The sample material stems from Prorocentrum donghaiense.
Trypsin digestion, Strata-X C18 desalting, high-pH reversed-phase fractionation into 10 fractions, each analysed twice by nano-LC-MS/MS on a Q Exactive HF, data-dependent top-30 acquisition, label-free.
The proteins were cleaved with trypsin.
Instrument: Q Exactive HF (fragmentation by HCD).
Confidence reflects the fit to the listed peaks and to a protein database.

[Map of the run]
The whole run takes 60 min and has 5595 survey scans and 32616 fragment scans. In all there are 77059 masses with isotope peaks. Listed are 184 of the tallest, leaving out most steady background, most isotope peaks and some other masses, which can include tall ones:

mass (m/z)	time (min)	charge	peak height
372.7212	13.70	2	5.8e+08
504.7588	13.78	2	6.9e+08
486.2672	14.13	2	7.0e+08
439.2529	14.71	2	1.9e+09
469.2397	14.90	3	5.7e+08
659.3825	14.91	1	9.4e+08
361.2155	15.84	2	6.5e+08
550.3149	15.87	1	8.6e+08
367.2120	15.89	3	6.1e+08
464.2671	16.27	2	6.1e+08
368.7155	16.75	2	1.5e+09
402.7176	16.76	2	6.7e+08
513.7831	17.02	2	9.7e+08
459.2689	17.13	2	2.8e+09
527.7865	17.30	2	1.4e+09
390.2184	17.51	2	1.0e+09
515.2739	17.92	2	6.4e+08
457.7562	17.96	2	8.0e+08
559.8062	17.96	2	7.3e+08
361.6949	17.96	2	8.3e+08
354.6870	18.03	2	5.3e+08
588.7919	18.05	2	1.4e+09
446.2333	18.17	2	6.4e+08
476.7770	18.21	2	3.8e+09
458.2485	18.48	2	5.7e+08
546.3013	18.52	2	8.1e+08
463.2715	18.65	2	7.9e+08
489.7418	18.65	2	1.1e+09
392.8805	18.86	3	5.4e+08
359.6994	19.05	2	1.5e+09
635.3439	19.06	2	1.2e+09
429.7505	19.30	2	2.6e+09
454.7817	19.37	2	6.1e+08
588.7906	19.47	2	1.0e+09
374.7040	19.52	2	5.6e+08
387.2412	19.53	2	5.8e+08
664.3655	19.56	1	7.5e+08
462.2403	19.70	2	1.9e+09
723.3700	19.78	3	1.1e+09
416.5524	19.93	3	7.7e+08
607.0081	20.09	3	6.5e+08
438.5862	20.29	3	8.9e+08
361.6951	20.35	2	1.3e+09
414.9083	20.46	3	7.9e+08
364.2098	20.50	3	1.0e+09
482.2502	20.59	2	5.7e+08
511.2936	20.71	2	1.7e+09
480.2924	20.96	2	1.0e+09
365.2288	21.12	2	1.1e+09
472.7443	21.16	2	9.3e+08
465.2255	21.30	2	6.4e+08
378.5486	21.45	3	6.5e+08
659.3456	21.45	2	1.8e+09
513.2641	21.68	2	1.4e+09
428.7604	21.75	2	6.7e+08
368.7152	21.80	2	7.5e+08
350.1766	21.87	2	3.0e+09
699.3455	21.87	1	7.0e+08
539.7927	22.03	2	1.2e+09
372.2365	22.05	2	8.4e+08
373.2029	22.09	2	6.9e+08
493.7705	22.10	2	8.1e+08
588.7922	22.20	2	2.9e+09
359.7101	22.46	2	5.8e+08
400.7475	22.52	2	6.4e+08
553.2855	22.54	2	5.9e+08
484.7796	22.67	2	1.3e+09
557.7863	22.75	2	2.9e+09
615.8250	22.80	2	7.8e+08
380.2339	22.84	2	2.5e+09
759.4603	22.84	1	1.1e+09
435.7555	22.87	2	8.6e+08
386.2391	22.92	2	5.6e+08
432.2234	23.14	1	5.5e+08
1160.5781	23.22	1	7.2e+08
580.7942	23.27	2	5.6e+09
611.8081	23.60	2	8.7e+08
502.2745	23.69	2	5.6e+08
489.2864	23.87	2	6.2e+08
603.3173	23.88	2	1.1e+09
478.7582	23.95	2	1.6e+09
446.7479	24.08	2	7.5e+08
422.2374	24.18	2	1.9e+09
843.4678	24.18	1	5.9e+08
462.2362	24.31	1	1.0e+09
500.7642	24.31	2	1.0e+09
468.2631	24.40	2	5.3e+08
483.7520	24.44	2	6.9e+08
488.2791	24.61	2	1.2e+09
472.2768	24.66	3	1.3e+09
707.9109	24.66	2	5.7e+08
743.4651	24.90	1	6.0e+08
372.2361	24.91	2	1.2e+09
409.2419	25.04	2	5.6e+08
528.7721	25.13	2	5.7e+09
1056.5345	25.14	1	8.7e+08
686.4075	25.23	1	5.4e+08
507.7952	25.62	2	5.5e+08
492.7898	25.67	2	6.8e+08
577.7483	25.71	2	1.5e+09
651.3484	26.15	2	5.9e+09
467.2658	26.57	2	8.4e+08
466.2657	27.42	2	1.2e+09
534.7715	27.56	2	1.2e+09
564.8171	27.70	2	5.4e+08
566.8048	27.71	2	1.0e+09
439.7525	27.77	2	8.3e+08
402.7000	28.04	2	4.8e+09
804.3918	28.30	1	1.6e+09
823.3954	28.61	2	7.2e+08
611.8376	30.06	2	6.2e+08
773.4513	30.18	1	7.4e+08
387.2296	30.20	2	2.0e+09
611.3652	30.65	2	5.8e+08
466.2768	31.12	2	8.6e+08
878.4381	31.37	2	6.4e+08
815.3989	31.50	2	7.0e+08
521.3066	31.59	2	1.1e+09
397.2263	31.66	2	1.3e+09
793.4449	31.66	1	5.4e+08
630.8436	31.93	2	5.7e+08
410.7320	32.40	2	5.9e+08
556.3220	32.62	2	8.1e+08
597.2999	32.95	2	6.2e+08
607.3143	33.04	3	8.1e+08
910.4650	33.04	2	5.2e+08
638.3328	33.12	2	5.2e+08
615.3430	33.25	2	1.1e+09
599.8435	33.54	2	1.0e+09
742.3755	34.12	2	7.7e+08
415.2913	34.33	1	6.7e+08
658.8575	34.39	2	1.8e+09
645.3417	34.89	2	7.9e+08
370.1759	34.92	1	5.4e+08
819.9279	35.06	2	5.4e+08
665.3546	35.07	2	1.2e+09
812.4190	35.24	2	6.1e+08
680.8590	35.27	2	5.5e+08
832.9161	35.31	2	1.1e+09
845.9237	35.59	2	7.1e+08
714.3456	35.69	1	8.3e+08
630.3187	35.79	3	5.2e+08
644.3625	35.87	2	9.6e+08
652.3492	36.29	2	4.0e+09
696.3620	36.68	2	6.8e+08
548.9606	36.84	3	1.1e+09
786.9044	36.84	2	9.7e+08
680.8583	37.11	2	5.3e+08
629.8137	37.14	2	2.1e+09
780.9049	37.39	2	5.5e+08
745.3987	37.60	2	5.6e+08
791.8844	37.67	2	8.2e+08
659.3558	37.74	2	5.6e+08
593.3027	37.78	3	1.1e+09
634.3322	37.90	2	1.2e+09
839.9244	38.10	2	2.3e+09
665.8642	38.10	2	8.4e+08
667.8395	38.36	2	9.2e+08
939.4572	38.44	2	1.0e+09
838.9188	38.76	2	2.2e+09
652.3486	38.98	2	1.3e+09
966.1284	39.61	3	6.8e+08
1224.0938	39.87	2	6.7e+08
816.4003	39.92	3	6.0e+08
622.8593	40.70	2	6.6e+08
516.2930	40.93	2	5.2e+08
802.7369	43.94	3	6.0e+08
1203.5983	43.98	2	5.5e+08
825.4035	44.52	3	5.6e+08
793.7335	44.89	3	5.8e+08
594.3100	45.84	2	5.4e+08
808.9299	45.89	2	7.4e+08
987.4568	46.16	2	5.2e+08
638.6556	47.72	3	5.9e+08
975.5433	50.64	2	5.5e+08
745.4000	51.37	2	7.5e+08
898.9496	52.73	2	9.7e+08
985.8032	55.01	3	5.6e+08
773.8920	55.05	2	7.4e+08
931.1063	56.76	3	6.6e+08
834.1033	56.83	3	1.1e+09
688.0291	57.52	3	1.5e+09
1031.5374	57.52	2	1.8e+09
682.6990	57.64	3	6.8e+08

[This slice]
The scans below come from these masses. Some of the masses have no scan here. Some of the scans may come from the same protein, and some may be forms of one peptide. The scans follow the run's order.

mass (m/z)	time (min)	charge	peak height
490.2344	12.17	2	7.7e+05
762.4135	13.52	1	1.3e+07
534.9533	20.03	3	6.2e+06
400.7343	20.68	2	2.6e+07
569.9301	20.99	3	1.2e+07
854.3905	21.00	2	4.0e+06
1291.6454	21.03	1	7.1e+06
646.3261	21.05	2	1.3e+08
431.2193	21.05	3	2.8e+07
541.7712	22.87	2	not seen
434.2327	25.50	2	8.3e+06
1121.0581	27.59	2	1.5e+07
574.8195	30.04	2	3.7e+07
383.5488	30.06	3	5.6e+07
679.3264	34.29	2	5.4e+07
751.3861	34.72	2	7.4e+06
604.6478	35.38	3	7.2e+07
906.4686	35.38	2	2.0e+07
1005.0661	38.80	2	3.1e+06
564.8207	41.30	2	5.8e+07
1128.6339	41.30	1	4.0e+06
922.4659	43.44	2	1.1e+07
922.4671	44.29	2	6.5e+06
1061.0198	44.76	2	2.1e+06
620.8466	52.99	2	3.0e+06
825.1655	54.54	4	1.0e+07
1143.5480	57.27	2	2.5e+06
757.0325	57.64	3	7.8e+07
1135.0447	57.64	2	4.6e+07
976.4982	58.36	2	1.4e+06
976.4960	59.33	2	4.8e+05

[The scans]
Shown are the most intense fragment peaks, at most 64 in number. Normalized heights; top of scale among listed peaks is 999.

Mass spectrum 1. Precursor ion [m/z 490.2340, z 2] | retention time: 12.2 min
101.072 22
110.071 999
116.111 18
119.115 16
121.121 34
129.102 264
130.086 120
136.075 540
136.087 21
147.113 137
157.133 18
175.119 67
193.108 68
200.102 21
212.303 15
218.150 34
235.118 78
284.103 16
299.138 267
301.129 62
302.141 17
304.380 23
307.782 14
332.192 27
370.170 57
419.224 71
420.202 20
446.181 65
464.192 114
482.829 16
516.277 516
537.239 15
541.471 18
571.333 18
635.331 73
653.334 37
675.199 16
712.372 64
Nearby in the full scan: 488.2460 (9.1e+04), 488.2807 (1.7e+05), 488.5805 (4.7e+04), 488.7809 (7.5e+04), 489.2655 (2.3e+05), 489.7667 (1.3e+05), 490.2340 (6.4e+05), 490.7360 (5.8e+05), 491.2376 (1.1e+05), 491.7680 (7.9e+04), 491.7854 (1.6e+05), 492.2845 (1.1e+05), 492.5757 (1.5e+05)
Marked peaks: immonium H at 110.071 | immonium Y at 136.075 | y5 at 516.277 | a2 at 299.138 | y1-H2O at 129.102 | y1 at 147.113 | y1-NH3 at 130.086 | b3 at 464.192 | HP internal at 235.118 | y6-H2O at 635.331 | y4 at 419.224 | b3-H2O at 446.181 | YH internal at 301.129 | PSNA internal at 370.170 | y6 at 653.334 | y2 at 218.150 | y3 at 332.192
Leading candidate: YYHPSNAK
Est. probability: 99%
Source protein: Peptidase M16C associated domain-containing protein (PCOR1329_LOCUS52407, A0ABN9UWP6, Prorocentrum cordatum)

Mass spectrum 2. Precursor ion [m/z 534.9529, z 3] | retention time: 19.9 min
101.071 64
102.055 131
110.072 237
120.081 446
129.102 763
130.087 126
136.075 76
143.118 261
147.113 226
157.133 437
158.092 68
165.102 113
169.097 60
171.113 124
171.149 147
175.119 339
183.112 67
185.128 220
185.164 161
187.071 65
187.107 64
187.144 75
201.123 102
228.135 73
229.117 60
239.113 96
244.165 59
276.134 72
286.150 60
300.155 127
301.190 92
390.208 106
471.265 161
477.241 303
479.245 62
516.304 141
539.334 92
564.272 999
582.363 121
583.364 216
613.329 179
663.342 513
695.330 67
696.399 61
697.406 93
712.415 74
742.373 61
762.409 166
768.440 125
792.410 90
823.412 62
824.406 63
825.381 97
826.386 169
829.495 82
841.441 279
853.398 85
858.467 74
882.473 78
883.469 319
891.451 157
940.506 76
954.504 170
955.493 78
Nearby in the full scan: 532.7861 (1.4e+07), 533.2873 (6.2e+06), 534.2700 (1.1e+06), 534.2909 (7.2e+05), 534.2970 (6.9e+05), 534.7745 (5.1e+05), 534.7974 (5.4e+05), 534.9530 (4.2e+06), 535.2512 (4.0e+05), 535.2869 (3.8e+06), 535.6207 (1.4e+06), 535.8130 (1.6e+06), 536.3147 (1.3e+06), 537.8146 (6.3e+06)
Marked peaks: y5 at 564.272 | y6 at 663.342 | y1 at 175.119 | y4 at 477.241 | b8 at 841.441 | b6 at 613.329 | y7 at 762.409 | y8 at 891.451 | immonium E at 102.055 | AVE internal at 300.155 | y3 at 390.208 | b9 at 940.506 | y1-NH3 at 158.092 | a2 at 187.107 | immonium Q at 101.071 | b8-NH3 at 824.406 | y2-NH3 at 286.150
Leading candidate: VDKAQAVEVVSSSQR
Est. probability: 99%
Source protein: PsbP C-terminal domain-containing protein (PCOR1329_LOCUS35069, A0ABN9T358, Prorocentrum cordatum)

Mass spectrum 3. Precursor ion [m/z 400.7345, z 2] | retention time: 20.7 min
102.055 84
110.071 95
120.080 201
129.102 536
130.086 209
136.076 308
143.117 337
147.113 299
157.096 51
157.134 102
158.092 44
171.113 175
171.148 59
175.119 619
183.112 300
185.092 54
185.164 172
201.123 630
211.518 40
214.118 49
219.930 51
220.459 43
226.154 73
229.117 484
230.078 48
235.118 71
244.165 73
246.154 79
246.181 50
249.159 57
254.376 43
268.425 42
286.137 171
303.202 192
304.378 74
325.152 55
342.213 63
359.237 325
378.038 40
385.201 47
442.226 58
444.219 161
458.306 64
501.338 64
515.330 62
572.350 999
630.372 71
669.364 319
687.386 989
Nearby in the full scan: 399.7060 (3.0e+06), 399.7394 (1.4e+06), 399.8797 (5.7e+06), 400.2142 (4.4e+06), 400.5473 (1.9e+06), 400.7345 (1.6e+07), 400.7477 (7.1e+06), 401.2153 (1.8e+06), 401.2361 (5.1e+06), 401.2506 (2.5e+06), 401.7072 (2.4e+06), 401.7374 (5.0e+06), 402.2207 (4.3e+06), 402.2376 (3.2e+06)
Marked peaks: y6 at 572.350 | y7 at 687.386 | a2 at 201.123 | y1 at 175.119 | GV-CO internal at 129.102 | b2 at 229.117 | y3 at 359.237 | y7-H2O at 669.364 | b3 at 286.137 | y2 at 246.154 | y4 at 458.306 | y3-NH3 at 342.213 | y5 at 515.330 | b5 at 442.226 | b4-H2O at 325.152 | GV internal at 157.096 | GGV internal at 214.118 | DGG internal at 230.078 | y1-NH3 at 158.092
Leading candidate: LDGGVLAR
Est. probability: 99%
Source protein: Uncharacterized protein (PCOR1329_LOCUS35198, A0ABN9T4L0, Prorocentrum cordatum)

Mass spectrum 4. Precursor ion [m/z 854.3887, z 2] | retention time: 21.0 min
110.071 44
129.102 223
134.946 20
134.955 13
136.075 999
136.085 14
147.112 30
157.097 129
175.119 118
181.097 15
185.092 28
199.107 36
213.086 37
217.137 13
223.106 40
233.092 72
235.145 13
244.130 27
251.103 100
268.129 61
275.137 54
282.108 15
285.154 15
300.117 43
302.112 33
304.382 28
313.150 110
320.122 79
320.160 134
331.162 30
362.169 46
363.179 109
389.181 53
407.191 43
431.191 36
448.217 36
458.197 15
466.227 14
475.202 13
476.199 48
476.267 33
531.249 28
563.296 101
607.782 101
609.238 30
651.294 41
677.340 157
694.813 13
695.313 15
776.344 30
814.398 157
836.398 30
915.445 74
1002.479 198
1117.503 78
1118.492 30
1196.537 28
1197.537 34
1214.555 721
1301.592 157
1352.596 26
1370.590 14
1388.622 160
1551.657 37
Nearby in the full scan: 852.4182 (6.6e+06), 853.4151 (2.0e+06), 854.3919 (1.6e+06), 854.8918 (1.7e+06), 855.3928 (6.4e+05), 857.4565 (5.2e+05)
Marked peaks: immonium Y at 136.075 | y11 at 1214.555 | a2 at 129.102 | y9 at 1002.479 | y13 at 1388.622 | y12 at 1301.592 | y6 at 677.340 | y7 at 814.398 | b3 at 320.160 | b2 at 157.097 | y1 at 175.119 | y3 at 363.179 | y5 at 563.296 | y11²⁺ at 607.782 | YS internal at 251.103 | y10 at 1117.503 | y8 at 915.445 | YS-H2O internal at 233.092 | b4-H2O at 389.181 | immonium H at 110.071 | SPD internal at 300.117 | b4 at 407.191 | y12²⁺ at 651.294 | YS-CO internal at 223.106 | PD internal at 213.086 | y11-NH3 at 1197.537 | y4 at 476.267 | y14²⁺ at 776.344 | SP internal at 185.092 | y11-H2O at 1196.537 | SPD-H2O internal at 282.108 | y13²⁺ 13C at 695.313 | y13²⁺ at 694.813
Leading candidate: GVYSSPDSTHNSLGMR
Est. probability: 99%
Source protein: Peptidase M16C associated domain-containing protein (PCOR1329_LOCUS52407, A0ABN9UWP6, Prorocentrum cordatum)

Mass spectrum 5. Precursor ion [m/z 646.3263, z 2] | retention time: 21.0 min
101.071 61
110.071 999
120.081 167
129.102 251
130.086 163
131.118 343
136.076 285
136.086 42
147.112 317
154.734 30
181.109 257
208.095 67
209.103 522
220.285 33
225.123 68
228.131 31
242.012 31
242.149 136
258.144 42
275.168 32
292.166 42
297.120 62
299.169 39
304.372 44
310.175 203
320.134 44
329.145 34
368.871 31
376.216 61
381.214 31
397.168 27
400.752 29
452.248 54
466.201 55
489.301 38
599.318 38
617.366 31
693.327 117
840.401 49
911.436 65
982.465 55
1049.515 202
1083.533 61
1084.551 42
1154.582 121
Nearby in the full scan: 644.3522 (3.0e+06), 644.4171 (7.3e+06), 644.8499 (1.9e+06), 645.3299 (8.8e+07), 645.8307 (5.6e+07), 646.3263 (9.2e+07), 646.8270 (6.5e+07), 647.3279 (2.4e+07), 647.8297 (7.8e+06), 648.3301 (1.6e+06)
Marked peaks: immonium H at 110.071 | b2 at 209.103 | y1 at 147.112 | immonium Y at 136.076 | a2 at 181.109 | y1-H2O at 129.102 | y2 at 310.175 | immonium F at 120.081 | y1-NH3 at 130.086 | y10 at 1154.582 | b6 at 693.327 | b8 at 911.436 | immonium Q at 101.071 | y9 at 1083.533 | b4 at 466.201 | b9 at 982.465 | y4 at 452.248 | b7 at 840.401 | b3-H2O at 320.134 | y2-H2O at 292.166 | y5 at 599.318 | AEQ internal at 329.145 | y3 at 381.214
Leading candidate: HAEQVQFAAYK
Est. probability: 99%
Source protein: Uncharacterized protein (PCOR1329_LOCUS19155, A0ABN9RBY0, Prorocentrum cordatum)

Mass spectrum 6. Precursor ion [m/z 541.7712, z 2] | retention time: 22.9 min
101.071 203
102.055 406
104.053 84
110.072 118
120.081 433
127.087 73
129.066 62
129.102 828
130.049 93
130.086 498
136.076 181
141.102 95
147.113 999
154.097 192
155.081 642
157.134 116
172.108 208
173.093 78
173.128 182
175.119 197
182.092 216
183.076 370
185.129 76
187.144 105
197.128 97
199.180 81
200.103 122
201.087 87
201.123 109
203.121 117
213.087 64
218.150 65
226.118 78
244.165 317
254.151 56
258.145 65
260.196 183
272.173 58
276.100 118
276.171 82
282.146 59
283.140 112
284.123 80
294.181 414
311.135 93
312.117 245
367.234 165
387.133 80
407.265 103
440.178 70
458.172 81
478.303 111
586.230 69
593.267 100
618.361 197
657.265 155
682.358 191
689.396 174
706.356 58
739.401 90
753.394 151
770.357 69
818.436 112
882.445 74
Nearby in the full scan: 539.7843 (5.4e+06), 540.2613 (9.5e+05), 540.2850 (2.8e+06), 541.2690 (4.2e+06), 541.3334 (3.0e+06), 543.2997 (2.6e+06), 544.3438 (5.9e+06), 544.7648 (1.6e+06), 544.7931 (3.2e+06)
Marked peaks: y1 at 147.113 | y1-H2O at 129.102 | y1-NH3 at 130.086 | immonium F at 120.081 | y2 at 294.181 | immonium E at 102.055 | b2-NH3 at 183.076 | b3-NH3 at 312.117 | b2-H2O at 182.092 | a2 at 172.108 | a1 at 101.071 | y6-CH4SO at 618.361 | y6 at 682.358 | y7-CH4SO at 689.396 | b7-H2O at 657.265 | y7 at 753.394 | b2 at 200.103 | AGM[+15.9949] internal at 276.100 | AL-CO internal at 157.134 | y8-CH4SO at 818.436 | y4 at 478.303 | y3 at 407.265 | b3-H2O at 311.135 | AE internal at 201.087 | immonium M at 104.053 | y2-H2O at 276.171 | AE-CO internal at 173.093 | AL internal at 185.129 | y8 at 882.445 | b5-NH3 at 440.178 | b6-H2O at 586.230 | AG internal at 129.066
Leading candidate: QAEAGM[+15.9949]ALFK as its M+1 isotope
Est. probability: 99%
Source protein: Eukaryotic translation initiation factor 3 30 kDa subunit (PCOR1329_LOCUS31622, A0ABN9SQK1, Prorocentrum cordatum)

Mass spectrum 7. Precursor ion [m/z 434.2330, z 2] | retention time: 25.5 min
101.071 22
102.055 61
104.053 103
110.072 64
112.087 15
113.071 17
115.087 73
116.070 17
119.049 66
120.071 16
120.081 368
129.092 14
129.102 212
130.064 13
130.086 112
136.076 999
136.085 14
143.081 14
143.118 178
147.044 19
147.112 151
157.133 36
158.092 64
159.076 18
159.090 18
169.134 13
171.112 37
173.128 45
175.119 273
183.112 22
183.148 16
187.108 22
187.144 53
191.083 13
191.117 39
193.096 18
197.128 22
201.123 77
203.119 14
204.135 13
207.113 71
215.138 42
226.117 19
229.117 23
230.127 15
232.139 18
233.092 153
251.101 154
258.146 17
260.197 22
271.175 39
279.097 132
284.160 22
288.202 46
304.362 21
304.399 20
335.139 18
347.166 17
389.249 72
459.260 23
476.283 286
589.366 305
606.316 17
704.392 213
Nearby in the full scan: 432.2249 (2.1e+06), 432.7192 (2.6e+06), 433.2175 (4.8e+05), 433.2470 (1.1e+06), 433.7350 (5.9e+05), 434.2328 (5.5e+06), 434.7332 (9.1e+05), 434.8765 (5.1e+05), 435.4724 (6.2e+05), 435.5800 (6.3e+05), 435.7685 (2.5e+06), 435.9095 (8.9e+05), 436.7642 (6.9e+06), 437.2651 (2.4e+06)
Marked peaks: immonium Y at 136.076 | y5 at 589.366 | y4 at 476.283 | y1 at 175.119 | y6 at 704.392 | a2 at 251.101 | b2 at 279.097 | IS internal at 201.123 | y3 at 389.249 | y1-NH3 at 158.092 | TL-CO internal at 187.144 | y2 at 288.202 | IS-CO internal at 173.128 | TL internal at 215.138 | y2-NH3 at 271.175 | DI internal at 229.117 | y4-NH3 at 459.260 | IS-H2O internal at 183.112 | TL-H2O internal at 197.128 | immonium R-NH3 at 112.087
Leading candidate: YDISTLR
Est. probability: 99%
Source protein: Propionate--CoA ligase (PCOR1329_LOCUS18655, A0ABN9RCV4, Prorocentrum cordatum)

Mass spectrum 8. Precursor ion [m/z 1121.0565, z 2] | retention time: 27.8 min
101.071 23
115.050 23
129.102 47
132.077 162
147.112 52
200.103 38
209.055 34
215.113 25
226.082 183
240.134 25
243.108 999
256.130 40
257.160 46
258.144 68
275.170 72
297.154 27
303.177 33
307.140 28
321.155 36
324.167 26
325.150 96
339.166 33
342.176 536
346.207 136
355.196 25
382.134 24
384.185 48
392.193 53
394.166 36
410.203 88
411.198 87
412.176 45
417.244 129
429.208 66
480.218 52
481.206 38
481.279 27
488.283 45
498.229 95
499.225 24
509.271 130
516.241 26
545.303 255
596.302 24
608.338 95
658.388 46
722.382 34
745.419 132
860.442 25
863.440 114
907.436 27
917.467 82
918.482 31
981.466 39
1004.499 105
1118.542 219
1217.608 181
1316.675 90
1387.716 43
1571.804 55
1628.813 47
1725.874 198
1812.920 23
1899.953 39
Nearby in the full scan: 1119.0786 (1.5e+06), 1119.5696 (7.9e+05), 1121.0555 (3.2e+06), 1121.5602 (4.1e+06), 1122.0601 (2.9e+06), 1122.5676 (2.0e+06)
Marked peaks: no ion series assigned
Leading candidate: not identified

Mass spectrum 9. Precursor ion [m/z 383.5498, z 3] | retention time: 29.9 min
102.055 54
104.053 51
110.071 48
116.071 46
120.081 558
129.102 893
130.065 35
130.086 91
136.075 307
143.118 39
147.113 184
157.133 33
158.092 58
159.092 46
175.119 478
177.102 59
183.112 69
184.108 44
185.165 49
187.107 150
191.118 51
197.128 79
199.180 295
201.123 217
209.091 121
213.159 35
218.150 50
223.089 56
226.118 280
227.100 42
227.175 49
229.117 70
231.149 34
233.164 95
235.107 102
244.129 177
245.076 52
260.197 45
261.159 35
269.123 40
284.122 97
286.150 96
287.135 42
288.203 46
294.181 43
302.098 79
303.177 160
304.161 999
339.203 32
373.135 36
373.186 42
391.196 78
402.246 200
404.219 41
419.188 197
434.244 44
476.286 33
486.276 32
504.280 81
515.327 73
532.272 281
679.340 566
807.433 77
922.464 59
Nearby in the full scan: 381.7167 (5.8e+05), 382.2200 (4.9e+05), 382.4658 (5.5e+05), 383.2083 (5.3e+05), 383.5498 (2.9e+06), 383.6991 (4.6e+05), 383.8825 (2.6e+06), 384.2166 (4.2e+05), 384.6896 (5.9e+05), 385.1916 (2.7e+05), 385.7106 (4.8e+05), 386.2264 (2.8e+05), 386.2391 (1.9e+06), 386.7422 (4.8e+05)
Marked peaks: y2 at 304.161 | y5 at 679.340 | immonium F at 120.081 | y1 at 175.119 | a2 at 199.180 | y4 at 532.272 | LD-CO internal at 201.123 | y3 at 419.188 | DK internal at 244.129 | y2-H2O at 286.150 | FI-CO internal at 233.164 | LDKF internal at 504.280 | DKF internal at 391.196 | y6 at 807.433 | LD internal at 229.117 | y7 at 922.464 | y1-NH3 at 158.092 | immonium E at 102.055 | DE internal at 245.076 | b2 at 227.175 | y2-NH3 at 287.135 | y6²⁺ at 404.219 | FI internal at 261.159
Leading candidate: LLDKFIDER
Est. probability: 99%
Source protein: Uncharacterized protein (PCOR1329_LOCUS19155, A0ABN9RBY0, Prorocentrum cordatum)

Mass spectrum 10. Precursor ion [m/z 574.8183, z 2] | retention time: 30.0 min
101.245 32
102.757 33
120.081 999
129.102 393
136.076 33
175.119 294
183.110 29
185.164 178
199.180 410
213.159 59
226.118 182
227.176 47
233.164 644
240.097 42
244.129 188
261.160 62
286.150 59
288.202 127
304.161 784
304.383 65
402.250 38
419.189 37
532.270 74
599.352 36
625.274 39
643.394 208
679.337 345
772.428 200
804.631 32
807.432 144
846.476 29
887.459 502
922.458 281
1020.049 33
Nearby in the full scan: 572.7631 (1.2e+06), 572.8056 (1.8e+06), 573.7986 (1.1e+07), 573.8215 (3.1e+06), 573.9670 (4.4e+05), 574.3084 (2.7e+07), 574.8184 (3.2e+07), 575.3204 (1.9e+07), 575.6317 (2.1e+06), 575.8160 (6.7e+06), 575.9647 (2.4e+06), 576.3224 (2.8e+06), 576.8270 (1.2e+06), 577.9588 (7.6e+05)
The same neutral mass as scan 9, in a different charge state and at about the same time. Recurring here: scan 9's b2, y1, y2, y3, y4, y5, y6 and y7.
Marked peaks: immonium F at 120.081 | y2 at 304.161 | FI-CO internal at 233.164 | a2 at 199.180 | y5 at 679.337 | y1 at 175.119 | y7 at 922.458 | DK internal at 244.129 | y6 at 807.432 | y4 at 532.270 | FI internal at 261.160 | y2-H2O at 286.150 | b2 at 227.176 | y3 at 419.189 | b5-H2O at 599.352
Leading candidate: LLDKFIDER
Est. probability: 99%
Source protein: Uncharacterized protein (PCOR1329_LOCUS19155, A0ABN9RBY0, Prorocentrum cordatum)

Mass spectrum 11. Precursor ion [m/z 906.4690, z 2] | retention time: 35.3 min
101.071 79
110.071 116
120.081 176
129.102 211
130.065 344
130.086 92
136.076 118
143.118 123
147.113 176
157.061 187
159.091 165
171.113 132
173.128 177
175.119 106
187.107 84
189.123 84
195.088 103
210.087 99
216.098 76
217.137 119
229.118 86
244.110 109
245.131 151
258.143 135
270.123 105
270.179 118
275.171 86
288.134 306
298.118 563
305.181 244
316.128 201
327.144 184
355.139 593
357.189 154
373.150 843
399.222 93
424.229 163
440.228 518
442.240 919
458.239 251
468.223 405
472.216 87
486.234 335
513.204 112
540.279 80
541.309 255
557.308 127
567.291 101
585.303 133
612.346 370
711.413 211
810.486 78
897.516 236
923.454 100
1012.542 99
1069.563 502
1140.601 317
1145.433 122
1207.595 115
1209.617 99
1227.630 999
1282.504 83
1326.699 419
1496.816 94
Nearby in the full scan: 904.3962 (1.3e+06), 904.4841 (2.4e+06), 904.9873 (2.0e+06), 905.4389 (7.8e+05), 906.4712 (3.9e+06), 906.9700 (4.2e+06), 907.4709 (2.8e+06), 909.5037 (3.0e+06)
Marked peaks: y13 at 1227.630 | y4 at 442.240 | b3 at 373.150 | b3-H2O at 355.139 | b2-H2O at 298.118 | y11 at 1069.563 | y14 at 1326.699 | b4-H2O at 468.223 | y6 at 612.346 | b4 at 486.234 | y12 at 1140.601 | a2 at 288.134 | y5 at 541.309 | a4 at 458.239 | y3 at 305.181 | y9 at 897.516 | y7 at 711.413 | y1-H2O at 129.102 | b2 at 316.128 | y1 at 147.113 | immonium W at 159.091 | y4-H2O at 424.229 | VSA internal at 258.143 | b5 at 585.303 | GL internal at 171.113 | a5 at 557.308 | GL-CO internal at 143.118 | GLV internal at 270.179 | immonium H at 110.071 | WG internal at 244.110 | HG internal at 195.088 | b5-H2O at 567.291 | y10 at 1012.542 | y13-H2O at 1209.617 | y16 at 1496.816 | y1-NH3 at 130.086 | VS internal at 187.107 | y8 at 810.486 | SAG internal at 216.098
Leading candidate: EWGLVSAGDSVVAVHGTK
Est. probability: 99%
Source protein: Pyruvate kinase (PCOR1329_LOCUS84271, A0ABN9YET0, Prorocentrum cordatum)

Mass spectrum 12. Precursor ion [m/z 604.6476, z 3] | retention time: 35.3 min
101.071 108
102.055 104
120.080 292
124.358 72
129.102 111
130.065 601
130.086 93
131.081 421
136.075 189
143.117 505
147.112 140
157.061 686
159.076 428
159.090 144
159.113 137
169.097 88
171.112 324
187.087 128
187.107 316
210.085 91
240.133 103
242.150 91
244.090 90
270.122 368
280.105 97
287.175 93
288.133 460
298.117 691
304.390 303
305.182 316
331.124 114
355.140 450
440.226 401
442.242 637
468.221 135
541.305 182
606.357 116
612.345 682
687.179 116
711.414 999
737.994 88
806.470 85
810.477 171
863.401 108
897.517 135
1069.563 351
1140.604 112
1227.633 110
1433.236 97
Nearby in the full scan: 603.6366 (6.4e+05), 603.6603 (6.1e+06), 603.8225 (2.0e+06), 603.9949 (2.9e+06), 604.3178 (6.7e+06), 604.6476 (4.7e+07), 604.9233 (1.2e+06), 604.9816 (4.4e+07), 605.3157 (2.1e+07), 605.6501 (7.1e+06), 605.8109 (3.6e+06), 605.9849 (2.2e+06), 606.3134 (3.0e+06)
Same neutral mass as scan 11, at another charge and at about the same time. The peaks in common include scan 11's y5, y6, y7, y8, y9, y11, y12 and y13.
Marked peaks: y7 at 711.414 | b2-H2O at 298.117 | y6 at 612.345 | y4 at 442.242 | GL-CO internal at 143.117 | a2 at 288.133 | b3-H2O at 355.140 | SA internal at 159.076 | SA-CO internal at 131.081 | y11 at 1069.563 | GL internal at 171.112 | y3 at 305.182 | VS internal at 187.107 | y5 at 541.305 | y8 at 810.477 | immonium W at 159.090 | y1 at 147.112 | VS-CO internal at 159.113 | y9 at 897.517 | b4-H2O at 468.221 | SAGD internal at 331.124 | y12 at 1140.604 | y1-H2O at 129.102 | y13 at 1227.633 | a1 at 102.055 | y1-NH3 at 130.086 | y3-H2O at 287.175 | AGD internal at 244.090 | VS-H2O internal at 169.097
Leading candidate: EWGLVSAGDSVVAVHGTK
Est. probability: 99%
Source protein: Pyruvate kinase (PCOR1329_LOCUS84271, A0ABN9YET0, Prorocentrum cordatum)

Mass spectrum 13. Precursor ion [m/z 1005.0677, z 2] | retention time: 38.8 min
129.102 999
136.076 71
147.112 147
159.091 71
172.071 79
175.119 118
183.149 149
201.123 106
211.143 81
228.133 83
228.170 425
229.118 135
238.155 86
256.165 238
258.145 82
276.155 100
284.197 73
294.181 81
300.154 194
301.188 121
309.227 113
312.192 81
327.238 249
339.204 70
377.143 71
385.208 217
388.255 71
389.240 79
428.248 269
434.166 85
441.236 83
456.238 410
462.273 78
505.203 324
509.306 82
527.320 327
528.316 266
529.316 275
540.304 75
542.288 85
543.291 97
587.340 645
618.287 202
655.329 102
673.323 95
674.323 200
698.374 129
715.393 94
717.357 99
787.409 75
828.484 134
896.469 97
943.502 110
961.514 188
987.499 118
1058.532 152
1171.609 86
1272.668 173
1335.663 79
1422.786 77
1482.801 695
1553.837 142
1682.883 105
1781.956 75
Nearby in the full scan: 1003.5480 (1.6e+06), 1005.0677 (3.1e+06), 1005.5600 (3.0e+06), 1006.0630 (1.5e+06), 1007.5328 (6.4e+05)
Marked peaks: no ion series assigned
Leading candidate: none found

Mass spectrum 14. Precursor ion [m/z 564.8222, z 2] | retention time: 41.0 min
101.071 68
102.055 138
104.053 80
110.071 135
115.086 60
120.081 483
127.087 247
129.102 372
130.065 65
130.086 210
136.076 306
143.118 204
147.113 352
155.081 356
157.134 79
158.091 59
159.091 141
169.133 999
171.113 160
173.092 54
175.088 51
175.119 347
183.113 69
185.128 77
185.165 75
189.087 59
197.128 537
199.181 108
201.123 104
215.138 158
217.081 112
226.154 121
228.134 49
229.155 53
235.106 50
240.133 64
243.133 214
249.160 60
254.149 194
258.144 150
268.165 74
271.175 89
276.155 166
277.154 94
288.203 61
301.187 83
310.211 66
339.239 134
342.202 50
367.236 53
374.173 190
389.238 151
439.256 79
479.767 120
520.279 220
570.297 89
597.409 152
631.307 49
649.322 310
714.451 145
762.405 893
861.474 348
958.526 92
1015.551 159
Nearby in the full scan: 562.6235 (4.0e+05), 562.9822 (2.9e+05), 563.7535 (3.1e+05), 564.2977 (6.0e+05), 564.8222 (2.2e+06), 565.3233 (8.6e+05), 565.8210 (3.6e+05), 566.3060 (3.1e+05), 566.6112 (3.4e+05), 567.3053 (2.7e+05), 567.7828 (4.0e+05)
Marked peaks: y6 at 762.405 | y1-H2O at 129.102 | y1 at 147.113 | y7 at 861.474 | y5 at 649.322 | y4 at 520.279 | y1-NH3 at 130.086 | a2 at 143.118 | GPV internal at 254.149 | IEM internal at 374.173 | y2 at 276.155 | b2 at 171.113 | y9 at 1015.551 | y3 at 389.238 | y2-H2O at 258.144 | immonium E at 102.055 | a4 at 339.239 | y8²⁺ at 479.767 | y8 at 958.526 | PVIEM internal at 570.297 | immonium M at 104.053 | PVIE internal at 439.256 | b3 at 268.165 | PVI internal at 310.211 | b4 at 367.236 | VIE internal at 342.202 | y5-H2O at 631.307
Leading candidate: LGPVIEMLEK
Est. probability: 99%
Source protein: Uncharacterized protein (PCOR1329_LOCUS19155, A0ABN9RBY0, Prorocentrum cordatum)

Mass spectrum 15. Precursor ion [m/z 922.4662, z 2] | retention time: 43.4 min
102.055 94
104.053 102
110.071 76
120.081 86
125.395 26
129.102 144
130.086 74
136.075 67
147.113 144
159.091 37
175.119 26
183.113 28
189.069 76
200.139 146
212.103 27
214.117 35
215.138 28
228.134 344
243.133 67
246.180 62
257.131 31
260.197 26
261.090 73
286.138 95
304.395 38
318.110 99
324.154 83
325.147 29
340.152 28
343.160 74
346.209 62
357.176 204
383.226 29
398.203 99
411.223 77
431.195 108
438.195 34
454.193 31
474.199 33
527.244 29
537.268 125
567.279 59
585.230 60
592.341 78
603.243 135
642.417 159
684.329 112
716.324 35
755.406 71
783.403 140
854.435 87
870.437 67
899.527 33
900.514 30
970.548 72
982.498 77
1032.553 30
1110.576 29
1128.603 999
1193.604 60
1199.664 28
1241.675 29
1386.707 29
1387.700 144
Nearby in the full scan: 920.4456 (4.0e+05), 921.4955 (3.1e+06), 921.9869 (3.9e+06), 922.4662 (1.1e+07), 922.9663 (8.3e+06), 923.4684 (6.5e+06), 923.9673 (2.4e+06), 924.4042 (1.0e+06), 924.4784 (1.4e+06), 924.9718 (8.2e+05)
Marked peaks: y10 at 1128.603 | y1-H2O at 129.102 | y1 at 147.113 | b6 at 603.243 | PPENV internal at 537.268 | PPENVF internal at 684.329 | LGME internal at 431.195 | immonium M at 104.053 | GME internal at 318.110 | b3 at 286.138 | immonium E at 102.055 | immonium F at 120.081 | PPE internal at 324.154 | y5 at 592.341 | y1-NH3 at 130.086 | b4 at 343.160 | y3 at 346.209 | b6-H2O at 585.230 | b7 at 716.324 | PPEN internal at 438.195 | b5 at 474.199 | y11 at 1241.675 | b4-H2O at 325.147 | y10-H2O at 1110.576
Leading candidate: GDLGMEIPPENVFVAQK
Est. probability: 99%
Source protein: Pyruvate kinase (PCOR1329_LOCUS84271, A0ABN9YET0, Prorocentrum cordatum)

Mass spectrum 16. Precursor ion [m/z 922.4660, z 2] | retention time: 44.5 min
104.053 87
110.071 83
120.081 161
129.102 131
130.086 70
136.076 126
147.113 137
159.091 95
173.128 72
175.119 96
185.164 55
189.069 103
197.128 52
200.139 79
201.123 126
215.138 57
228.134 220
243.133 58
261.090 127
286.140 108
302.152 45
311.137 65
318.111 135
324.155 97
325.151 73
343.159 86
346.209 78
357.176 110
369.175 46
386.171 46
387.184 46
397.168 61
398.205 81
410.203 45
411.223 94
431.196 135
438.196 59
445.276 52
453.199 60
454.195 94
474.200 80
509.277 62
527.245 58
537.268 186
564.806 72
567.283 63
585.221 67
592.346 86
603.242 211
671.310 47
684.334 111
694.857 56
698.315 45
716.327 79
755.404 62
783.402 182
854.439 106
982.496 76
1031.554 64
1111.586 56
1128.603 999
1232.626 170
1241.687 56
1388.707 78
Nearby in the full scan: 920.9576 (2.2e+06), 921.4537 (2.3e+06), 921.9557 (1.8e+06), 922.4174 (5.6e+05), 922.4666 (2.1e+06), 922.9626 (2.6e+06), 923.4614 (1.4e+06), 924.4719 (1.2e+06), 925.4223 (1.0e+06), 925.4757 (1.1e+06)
Same precursor as scan 15. Shared peaks include that scan's b5, b6, b7, y1, y3, y5, y10 and y11.
Marked peaks: y10 at 1128.603 | b6 at 603.242 | PPENV internal at 537.268 | immonium F at 120.081 | y1 at 147.113 | LGME internal at 431.196 | GME internal at 318.111 | y1-H2O at 129.102 | PPENVF internal at 684.334 | b3 at 286.140 | PPE internal at 324.155 | immonium M at 104.053 | b4 at 343.159 | y5 at 592.346 | b5 at 474.200 | b7 at 716.327 | y3 at 346.209 | b4-H2O at 325.151 | y10²⁺ at 564.806 | y1-NH3 at 130.086 | y9 at 1031.554 | PPEN internal at 438.196 | y10-NH3 at 1111.586 | y11 at 1241.687 | y4 at 445.276 | b7-H2O at 698.315 | LGM internal at 302.152
Leading candidate: GDLGMEIPPENVFVAQK
Est. probability: 99%
Source protein: Pyruvate kinase (PCOR1329_LOCUS84271, A0ABN9YET0, Prorocentrum cordatum)

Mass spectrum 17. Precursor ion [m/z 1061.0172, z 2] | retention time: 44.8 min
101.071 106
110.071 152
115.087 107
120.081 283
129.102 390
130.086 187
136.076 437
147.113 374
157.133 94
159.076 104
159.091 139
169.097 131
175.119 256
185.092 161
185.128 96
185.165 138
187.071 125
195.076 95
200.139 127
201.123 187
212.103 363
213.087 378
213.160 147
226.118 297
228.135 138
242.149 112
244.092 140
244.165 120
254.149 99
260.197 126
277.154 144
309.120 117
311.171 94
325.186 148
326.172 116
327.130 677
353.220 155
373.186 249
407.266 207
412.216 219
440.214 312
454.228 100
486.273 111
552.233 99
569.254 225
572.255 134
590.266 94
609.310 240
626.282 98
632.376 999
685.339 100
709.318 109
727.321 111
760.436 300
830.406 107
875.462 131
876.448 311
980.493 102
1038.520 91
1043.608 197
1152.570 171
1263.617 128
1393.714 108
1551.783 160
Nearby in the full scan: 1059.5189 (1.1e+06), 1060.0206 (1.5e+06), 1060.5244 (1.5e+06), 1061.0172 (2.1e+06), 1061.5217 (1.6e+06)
Marked peaks: y5 at 632.376 | b3 at 327.130 | immonium Y at 136.076 | y1-H2O at 129.102 | b2 at 213.087 | y1 at 147.113 | PN internal at 212.103 | b4 at 440.214 | y7 at 760.436 | PQ internal at 226.118 | immonium F at 120.081 | PQF internal at 373.186 | b5 at 569.254 | a4 at 412.216 | y3 at 407.266 | y1-NH3 at 130.086 | y10 at 1152.570 | a2 at 185.092 | y14 at 1551.783 | PNL internal at 325.186 | DGA internal at 244.092 | NL internal at 228.135 | AP internal at 169.097 | y8 at 875.462 | NL-CO internal at 200.139 | y2 at 260.197 | EG internal at 187.071 | b3-H2O at 309.120 | LQ internal at 242.149 | PQFL internal at 486.273 | b7 at 727.321 | b7-H2O at 709.318 | y12 at 1393.714 | immonium Q at 101.071 | GT internal at 159.076 | PNLE internal at 454.228 | b5-NH3 at 552.233 | b6 at 626.282 | b2-H2O at 195.076 | y9 at 1038.520
Leading candidate: DPNLEGTLQNYDGAPQFLK as its M+1 isotope
Est. probability: 99%
Source protein: Peptidase M16C associated domain-containing protein (PCOR1329_LOCUS52407, A0ABN9UWP6, Prorocentrum cordatum)

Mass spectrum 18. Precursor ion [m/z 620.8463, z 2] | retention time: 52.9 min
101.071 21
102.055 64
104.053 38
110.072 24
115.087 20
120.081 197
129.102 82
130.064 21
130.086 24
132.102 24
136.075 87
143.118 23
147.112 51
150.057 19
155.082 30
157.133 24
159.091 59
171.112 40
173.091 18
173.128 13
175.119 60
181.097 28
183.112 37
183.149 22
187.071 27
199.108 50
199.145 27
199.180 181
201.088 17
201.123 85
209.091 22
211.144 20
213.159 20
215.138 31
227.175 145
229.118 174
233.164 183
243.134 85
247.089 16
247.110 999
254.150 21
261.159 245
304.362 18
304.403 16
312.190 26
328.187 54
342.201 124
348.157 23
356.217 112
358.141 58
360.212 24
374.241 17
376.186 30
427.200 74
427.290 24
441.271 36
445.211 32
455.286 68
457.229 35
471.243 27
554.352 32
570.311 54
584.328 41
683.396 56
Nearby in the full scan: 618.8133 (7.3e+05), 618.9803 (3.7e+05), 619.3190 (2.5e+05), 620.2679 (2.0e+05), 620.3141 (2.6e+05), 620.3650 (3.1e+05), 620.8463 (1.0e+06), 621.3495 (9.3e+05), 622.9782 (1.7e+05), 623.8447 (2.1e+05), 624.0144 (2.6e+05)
Marked peaks: y2 at 247.110 | a2 at 199.180 | EV internal at 229.118 | b2 at 227.175 | LEV internal at 342.201 | b3 at 356.217 | EV-CO internal at 201.123 | LE internal at 243.134 | y4-H2O at 427.200 | b4 at 455.286 | immonium E at 102.055 | b6 at 683.396 | EVV internal at 328.187 | PT internal at 199.108 | PT-CO internal at 171.112 | immonium M at 104.053 | LEVV internal at 441.271 | EVVE internal at 457.229 | y4 at 445.211 | b5 at 554.352 | LE-CO internal at 215.138 | PT-H2O internal at 181.097 | VV internal at 199.145 | LPT internal at 312.190 | a4 at 427.290 | y3 at 348.157 | LP-CO internal at 183.149 | LP internal at 211.144 | y1 at 150.057
Leading candidate: ILEVVELPTPM
Est. probability: 99%
Source protein: NAD(P)(+)--arginine ADP-ribosyltransferase (PCOR1329_LOCUS14491, A0ABN9QY30, Prorocentrum cordatum)

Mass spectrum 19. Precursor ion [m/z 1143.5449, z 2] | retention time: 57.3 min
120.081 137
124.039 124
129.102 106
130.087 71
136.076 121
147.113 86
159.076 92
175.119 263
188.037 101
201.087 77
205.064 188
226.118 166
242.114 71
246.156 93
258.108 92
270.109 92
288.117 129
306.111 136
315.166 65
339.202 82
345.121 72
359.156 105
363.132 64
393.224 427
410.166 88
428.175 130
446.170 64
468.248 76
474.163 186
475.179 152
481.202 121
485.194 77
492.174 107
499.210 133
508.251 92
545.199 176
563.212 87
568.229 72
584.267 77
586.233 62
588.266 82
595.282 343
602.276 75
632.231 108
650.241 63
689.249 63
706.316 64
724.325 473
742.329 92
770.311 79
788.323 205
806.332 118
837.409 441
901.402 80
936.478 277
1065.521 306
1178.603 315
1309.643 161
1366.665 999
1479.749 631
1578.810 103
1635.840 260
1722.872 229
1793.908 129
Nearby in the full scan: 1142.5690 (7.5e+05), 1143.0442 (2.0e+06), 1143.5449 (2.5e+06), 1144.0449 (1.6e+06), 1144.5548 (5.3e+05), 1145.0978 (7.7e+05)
Marked peaks: y12 at 1366.665 | y13 at 1479.749 | y6 at 724.325 | y7 at 837.409 | y3 at 393.224 | y5 at 595.282 | y10 at 1178.603 | y9 at 1065.521 | y8 at 936.478 | y1 at 175.119 | y15 at 1635.840 | y16 at 1722.872 | b9-H2O at 788.323 | b2 at 205.064 | b5-H2O at 474.163 | b6-H2O at 545.199 | y11 at 1309.643 | immonium F at 120.081 | b3 at 306.111 | b6-CH4SO at 499.210 | b5-CH4SO at 428.175 | TGE internal at 288.117 | y17 at 1793.908 | b9 at 806.332 | b7-H2O at 632.231 | b5 at 492.174 | TGEA internal at 359.156 | y14 at 1578.810 | y2 at 246.156 | TGE-H2O internal at 270.109 | y4 at 508.251 | GEA internal at 258.108 | TG internal at 159.076 | b6 at 563.212 | b10-H2O at 901.402 | EA internal at 201.087 | b4-H2O at 345.121 | b3-CH4SO at 242.114 | ASGV internal at 315.166 | b4 at 363.132 | y6-H2O at 706.316 | b8-H2O at 689.249 | b7 at 650.241
Leading candidate: GM[+15.9949]TGEASGVIGMLEVIESDFAR as its M+1 isotope
Est. probability: 99%
Source protein: Uncharacterized protein (PCOR1329_LOCUS19155, A0ABN9RBY0, Prorocentrum cordatum)

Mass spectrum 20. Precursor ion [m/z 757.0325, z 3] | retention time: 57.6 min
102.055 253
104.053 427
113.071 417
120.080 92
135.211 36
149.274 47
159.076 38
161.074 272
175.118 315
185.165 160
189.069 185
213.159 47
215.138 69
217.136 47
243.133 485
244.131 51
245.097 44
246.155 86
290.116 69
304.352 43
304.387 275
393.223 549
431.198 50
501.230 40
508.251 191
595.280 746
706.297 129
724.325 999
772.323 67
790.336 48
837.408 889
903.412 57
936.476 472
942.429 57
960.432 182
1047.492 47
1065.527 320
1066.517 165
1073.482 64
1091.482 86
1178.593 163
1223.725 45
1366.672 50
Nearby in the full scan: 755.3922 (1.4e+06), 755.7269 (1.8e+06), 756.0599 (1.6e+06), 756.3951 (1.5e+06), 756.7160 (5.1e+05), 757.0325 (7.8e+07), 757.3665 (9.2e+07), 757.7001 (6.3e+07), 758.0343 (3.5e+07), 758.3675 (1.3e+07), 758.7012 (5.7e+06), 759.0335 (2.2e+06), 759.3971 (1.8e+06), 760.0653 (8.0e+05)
Marked peaks: y6 at 724.325 | y7 at 837.408 | y5 at 595.280 | y3 at 393.223 | LE internal at 243.133 | y8 at 936.476 | immonium M at 104.053 | y9 at 1065.527 | y1 at 175.118 | a2 at 161.074 | immonium E at 102.055 | y4 at 508.251 | b2 at 189.069 | b11 at 960.432 | y10 at 1178.593 | VI-CO internal at 185.165 | immonium F at 120.080 | b12 at 1091.482 | y2 at 246.155 | LE-CO internal at 215.138 | b3 at 290.116 | b9-H2O at 772.323 | b12-H2O at 1073.482 | b11-H2O at 942.429 | b10 at 903.412 | SGV internal at 244.131 | y12 at 1366.672 | b9 at 790.336 | VI internal at 213.159 | TG internal at 159.076
Leading candidate: GMTGEASGVIGMLEVIESDFAR
Est. probability: 99%
Source protein: Uncharacterized protein (PCOR1329_LOCUS19155, A0ABN9RBY0, Prorocentrum cordatum)

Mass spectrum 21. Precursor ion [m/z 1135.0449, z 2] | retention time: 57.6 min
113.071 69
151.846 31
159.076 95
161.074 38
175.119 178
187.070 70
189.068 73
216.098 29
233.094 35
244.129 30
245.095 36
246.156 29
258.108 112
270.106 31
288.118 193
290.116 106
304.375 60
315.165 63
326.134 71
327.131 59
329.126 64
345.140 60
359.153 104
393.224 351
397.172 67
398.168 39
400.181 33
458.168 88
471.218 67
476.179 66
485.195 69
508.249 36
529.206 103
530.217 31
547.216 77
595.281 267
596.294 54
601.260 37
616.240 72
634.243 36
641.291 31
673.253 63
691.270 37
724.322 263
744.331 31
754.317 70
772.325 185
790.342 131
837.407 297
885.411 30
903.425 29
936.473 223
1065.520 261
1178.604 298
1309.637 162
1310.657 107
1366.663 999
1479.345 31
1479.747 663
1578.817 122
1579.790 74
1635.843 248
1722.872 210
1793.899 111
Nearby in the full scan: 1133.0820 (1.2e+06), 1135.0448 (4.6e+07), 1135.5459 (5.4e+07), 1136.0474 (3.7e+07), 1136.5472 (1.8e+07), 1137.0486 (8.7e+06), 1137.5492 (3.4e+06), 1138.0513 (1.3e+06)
Same neutral mass as scan 20, at another charge and at about the same time. Shared peaks include scan 20's y4, y5, y6, y7, y8, y9, y10 and y12.
Marked peaks: y12 at 1366.663 | y13 at 1479.747 | y3 at 393.224 | y10 at 1178.604 | y7 at 837.407 | y5 at 595.281 | y6 at 724.322 | y9 at 1065.520 | y15 at 1635.843 | y8 at 936.473 | y16 at 1722.872 | TGE internal at 288.118 | b9-H2O at 772.325 | y1 at 175.119 | y11 at 1309.637 | b9 at 790.342 | y14 at 1578.817 | GEA internal at 258.108 | y17 at 1793.899 | b3 at 290.116 | TGEA internal at 359.153 | b6-H2O at 529.206 | TG internal at 159.076 | b5-H2O at 458.168 | b6 at 547.216 | b2 at 189.068 | b7-H2O at 616.240 | GE internal at 187.070 | b5 at 476.179 | b4-H2O at 329.126 | b8-H2O at 673.253 | ASGV internal at 315.165 | GEAS internal at 345.140 | a2 at 161.074 | b8 at 691.270 | b7 at 634.243 | y4 at 508.249 | MT internal at 233.094 | TGE-H2O internal at 270.106 | b10-H2O at 885.411 | SGV internal at 244.129 | y2 at 246.156 | b10 at 903.425 | ASG internal at 216.098
Leading candidate: GMTGEASGVIGMLEVIESDFAR
Est. probability: 99%
Source protein: Uncharacterized protein (PCOR1329_LOCUS19155, A0ABN9RBY0, Prorocentrum cordatum)

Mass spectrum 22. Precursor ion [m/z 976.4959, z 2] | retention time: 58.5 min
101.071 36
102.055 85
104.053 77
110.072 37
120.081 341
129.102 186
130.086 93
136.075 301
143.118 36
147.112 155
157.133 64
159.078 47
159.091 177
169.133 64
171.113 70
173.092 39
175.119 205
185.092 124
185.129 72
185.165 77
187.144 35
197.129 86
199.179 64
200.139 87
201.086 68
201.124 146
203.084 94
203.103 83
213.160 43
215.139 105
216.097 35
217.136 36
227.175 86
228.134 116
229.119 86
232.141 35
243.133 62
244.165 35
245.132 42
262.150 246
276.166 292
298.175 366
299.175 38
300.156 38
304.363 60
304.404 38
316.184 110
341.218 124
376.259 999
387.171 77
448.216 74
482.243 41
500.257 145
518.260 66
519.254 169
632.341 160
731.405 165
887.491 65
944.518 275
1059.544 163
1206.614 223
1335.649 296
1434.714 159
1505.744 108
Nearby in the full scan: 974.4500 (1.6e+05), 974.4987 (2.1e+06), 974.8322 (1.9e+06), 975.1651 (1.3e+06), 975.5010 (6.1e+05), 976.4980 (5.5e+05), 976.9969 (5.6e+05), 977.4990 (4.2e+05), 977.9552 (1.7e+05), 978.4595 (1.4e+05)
Marked peaks: b3-H2O at 298.175 | immonium F at 120.081 | y13 at 1335.649 | y10 at 944.518 | y2 at 262.150 | y12 at 1206.614 | y1 at 175.119 | y5 at 519.254 | y7 at 731.405 | y11 at 1059.544 | y6 at 632.341 | y14 at 1434.714 | VE-CO internal at 201.124 | b5-H2O at 500.257 | b2-H2O at 185.092 | b3 at 316.184 | y15 at 1505.744 | TI internal at 215.139 | MA internal at 203.084 | VE internal at 229.119 | TI-H2O internal at 197.129 | immonium E at 102.055 | b2 at 203.103 | immonium M at 104.053 | VL-CO internal at 185.165 | y4 at 448.216 | LA internal at 185.129 | AV internal at 171.113 | b5 at 518.260 | y9 at 887.491 | LA-CO internal at 157.133 | VL internal at 213.160 | IM internal at 245.132 | AVE internal at 300.156 | AV-CO internal at 143.118 | IM-CO internal at 217.136 | TI-CO internal at 187.144
Leading candidate: TTIMAVEFDGGVVLAADSR
Est. probability: 99%
Source protein: proteasome endopeptidase complex (PCOR1329_LOCUS77248, A0ABN9XJ55, Prorocentrum cordatum)

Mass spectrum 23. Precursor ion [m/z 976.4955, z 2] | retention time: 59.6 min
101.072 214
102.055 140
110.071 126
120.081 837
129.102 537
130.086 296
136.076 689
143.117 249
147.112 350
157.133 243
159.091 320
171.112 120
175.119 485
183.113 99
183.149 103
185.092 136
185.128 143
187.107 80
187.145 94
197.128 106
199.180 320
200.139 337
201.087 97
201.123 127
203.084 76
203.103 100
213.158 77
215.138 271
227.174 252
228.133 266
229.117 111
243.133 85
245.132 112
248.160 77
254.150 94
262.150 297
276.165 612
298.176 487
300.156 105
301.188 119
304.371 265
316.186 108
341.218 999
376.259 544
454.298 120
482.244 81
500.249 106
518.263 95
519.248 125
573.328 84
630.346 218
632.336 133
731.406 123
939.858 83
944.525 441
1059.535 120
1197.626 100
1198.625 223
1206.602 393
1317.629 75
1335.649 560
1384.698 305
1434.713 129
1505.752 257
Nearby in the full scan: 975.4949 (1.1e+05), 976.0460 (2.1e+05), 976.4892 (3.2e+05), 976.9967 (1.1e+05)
Same precursor as scan 22. Shared peaks include scan 22's y6, y7, y10, y11, y12, y13, y14 and y15.
Marked peaks: immonium F at 120.081 | y13 at 1335.649 | b3-H2O at 298.176 | y1 at 175.119 | y10 at 944.525 | y12 at 1206.602 | y2 at 262.150 | y15 at 1505.752 | immonium E at 102.055 | b2-H2O at 185.092 | y6 at 632.336 | y14 at 1434.713 | y5 at 519.248 | y7 at 731.406 | y11 at 1059.535 | b3 at 316.186 | b5-H2O at 500.249 | AVE internal at 300.156 | b2 at 203.103 | b5 at 518.263 | y13-H2O at 1317.629
Leading candidate: TTIMAVEFDGGVVLAADSR
Est. probability: 99%
Source protein: proteasome endopeptidase complex (PCOR1329_LOCUS77248, A0ABN9XJ55, Prorocentrum cordatum)

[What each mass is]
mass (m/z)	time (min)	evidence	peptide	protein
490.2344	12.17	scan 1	YYHPSNAK	Peptidase M16C associated domain-containing protein (A0ABN9UWP6)
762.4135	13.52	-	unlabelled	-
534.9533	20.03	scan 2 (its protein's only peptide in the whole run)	VDKAQAVEVVSSSQR	PsbP C-terminal domain-containing protein (A0ABN9T358) (rests on one peptide)
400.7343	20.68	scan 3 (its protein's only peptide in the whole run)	LDGGVLAR	Uncharacterized protein (A0ABN9T4L0) (rests on one peptide)
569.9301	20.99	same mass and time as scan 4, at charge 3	GVYSSPDSTHNSLGMR	Peptidase M16C associated domain-containing protein (A0ABN9UWP6)
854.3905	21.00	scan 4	GVYSSPDSTHNSLGMR	Peptidase M16C associated domain-containing protein (A0ABN9UWP6)
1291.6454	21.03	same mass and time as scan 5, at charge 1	HAEQVQFAAYK	Uncharacterized protein (A0ABN9RBY0)
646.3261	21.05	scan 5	HAEQVQFAAYK	Uncharacterized protein (A0ABN9RBY0)
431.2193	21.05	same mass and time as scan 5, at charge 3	HAEQVQFAAYK	Uncharacterized protein (A0ABN9RBY0)
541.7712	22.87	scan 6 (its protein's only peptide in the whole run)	QAEAGM[+15.9949]ALFK as its M+1 isotope	Eukaryotic translation initiation factor 3 30 kDa subunit (A0ABN9SQK1) (rests on one peptide)
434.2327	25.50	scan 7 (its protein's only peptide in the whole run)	YDISTLR	Propionate--CoA ligase (A0ABN9RCV4) (rests on one peptide)
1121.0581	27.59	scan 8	unlabelled	-
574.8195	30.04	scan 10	LLDKFIDER	Uncharacterized protein (A0ABN9RBY0)
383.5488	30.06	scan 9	LLDKFIDER	Uncharacterized protein (A0ABN9RBY0)
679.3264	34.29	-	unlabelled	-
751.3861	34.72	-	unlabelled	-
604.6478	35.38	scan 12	EWGLVSAGDSVVAVHGTK	Pyruvate kinase (A0ABN9YET0)
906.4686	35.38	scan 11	EWGLVSAGDSVVAVHGTK	Pyruvate kinase (A0ABN9YET0)
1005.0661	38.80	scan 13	unlabelled	-
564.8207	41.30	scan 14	LGPVIEMLEK	Uncharacterized protein (A0ABN9RBY0)
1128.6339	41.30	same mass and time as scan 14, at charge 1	LGPVIEMLEK	Uncharacterized protein (A0ABN9RBY0)
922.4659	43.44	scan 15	GDLGMEIPPENVFVAQK	Pyruvate kinase (A0ABN9YET0)
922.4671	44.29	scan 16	GDLGMEIPPENVFVAQK	Pyruvate kinase (A0ABN9YET0)
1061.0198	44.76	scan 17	DPNLEGTLQNYDGAPQFLK as its M+1 isotope	Peptidase M16C associated domain-containing protein (A0ABN9UWP6)
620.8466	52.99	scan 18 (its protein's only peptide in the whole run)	ILEVVELPTPM	NAD(P)(+)--arginine ADP-ribosyltransferase (A0ABN9QY30) (rests on one peptide)
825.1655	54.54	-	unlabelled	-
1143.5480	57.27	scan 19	GM[+15.9949]TGEASGVIGMLEVIESDFAR as its M+1 isotope	Uncharacterized protein (A0ABN9RBY0)
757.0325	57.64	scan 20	GMTGEASGVIGMLEVIESDFAR	Uncharacterized protein (A0ABN9RBY0)
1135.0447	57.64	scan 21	GMTGEASGVIGMLEVIESDFAR	Uncharacterized protein (A0ABN9RBY0)
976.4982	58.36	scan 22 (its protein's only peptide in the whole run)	TTIMAVEFDGGVVLAADSR	proteasome endopeptidase complex (A0ABN9XJ55) (rests on one peptide)
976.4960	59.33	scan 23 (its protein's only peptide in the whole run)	TTIMAVEFDGGVVLAADSR	proteasome endopeptidase complex (A0ABN9XJ55) (rests on one peptide)

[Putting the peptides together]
- Scans 1, 4 and 17: 3 peptides of Peptidase M16C associated domain-containing protein (PCOR1329_LOCUS52407, A0ABN9UWP6, Prorocentrum cordatum). These scans cover residues 132-147, 181-188 and 823-841 of its 945 residues.
- Scans 5, 9, 10, 14, 19, 20 and 21: 4 peptides of Uncharacterized protein (PCOR1329_LOCUS19155, A0ABN9RBY0, Prorocentrum cordatum). These scans cover residues 44-54, 208-226 and 596-617 of its 728 residues.
- Scans 11, 12, 15 and 16: 2 peptides of Pyruvate kinase (PCOR1329_LOCUS84271, A0ABN9YET0, Prorocentrum cordatum). These scans cover residues 298-314 and 498-515 of its 531 residues.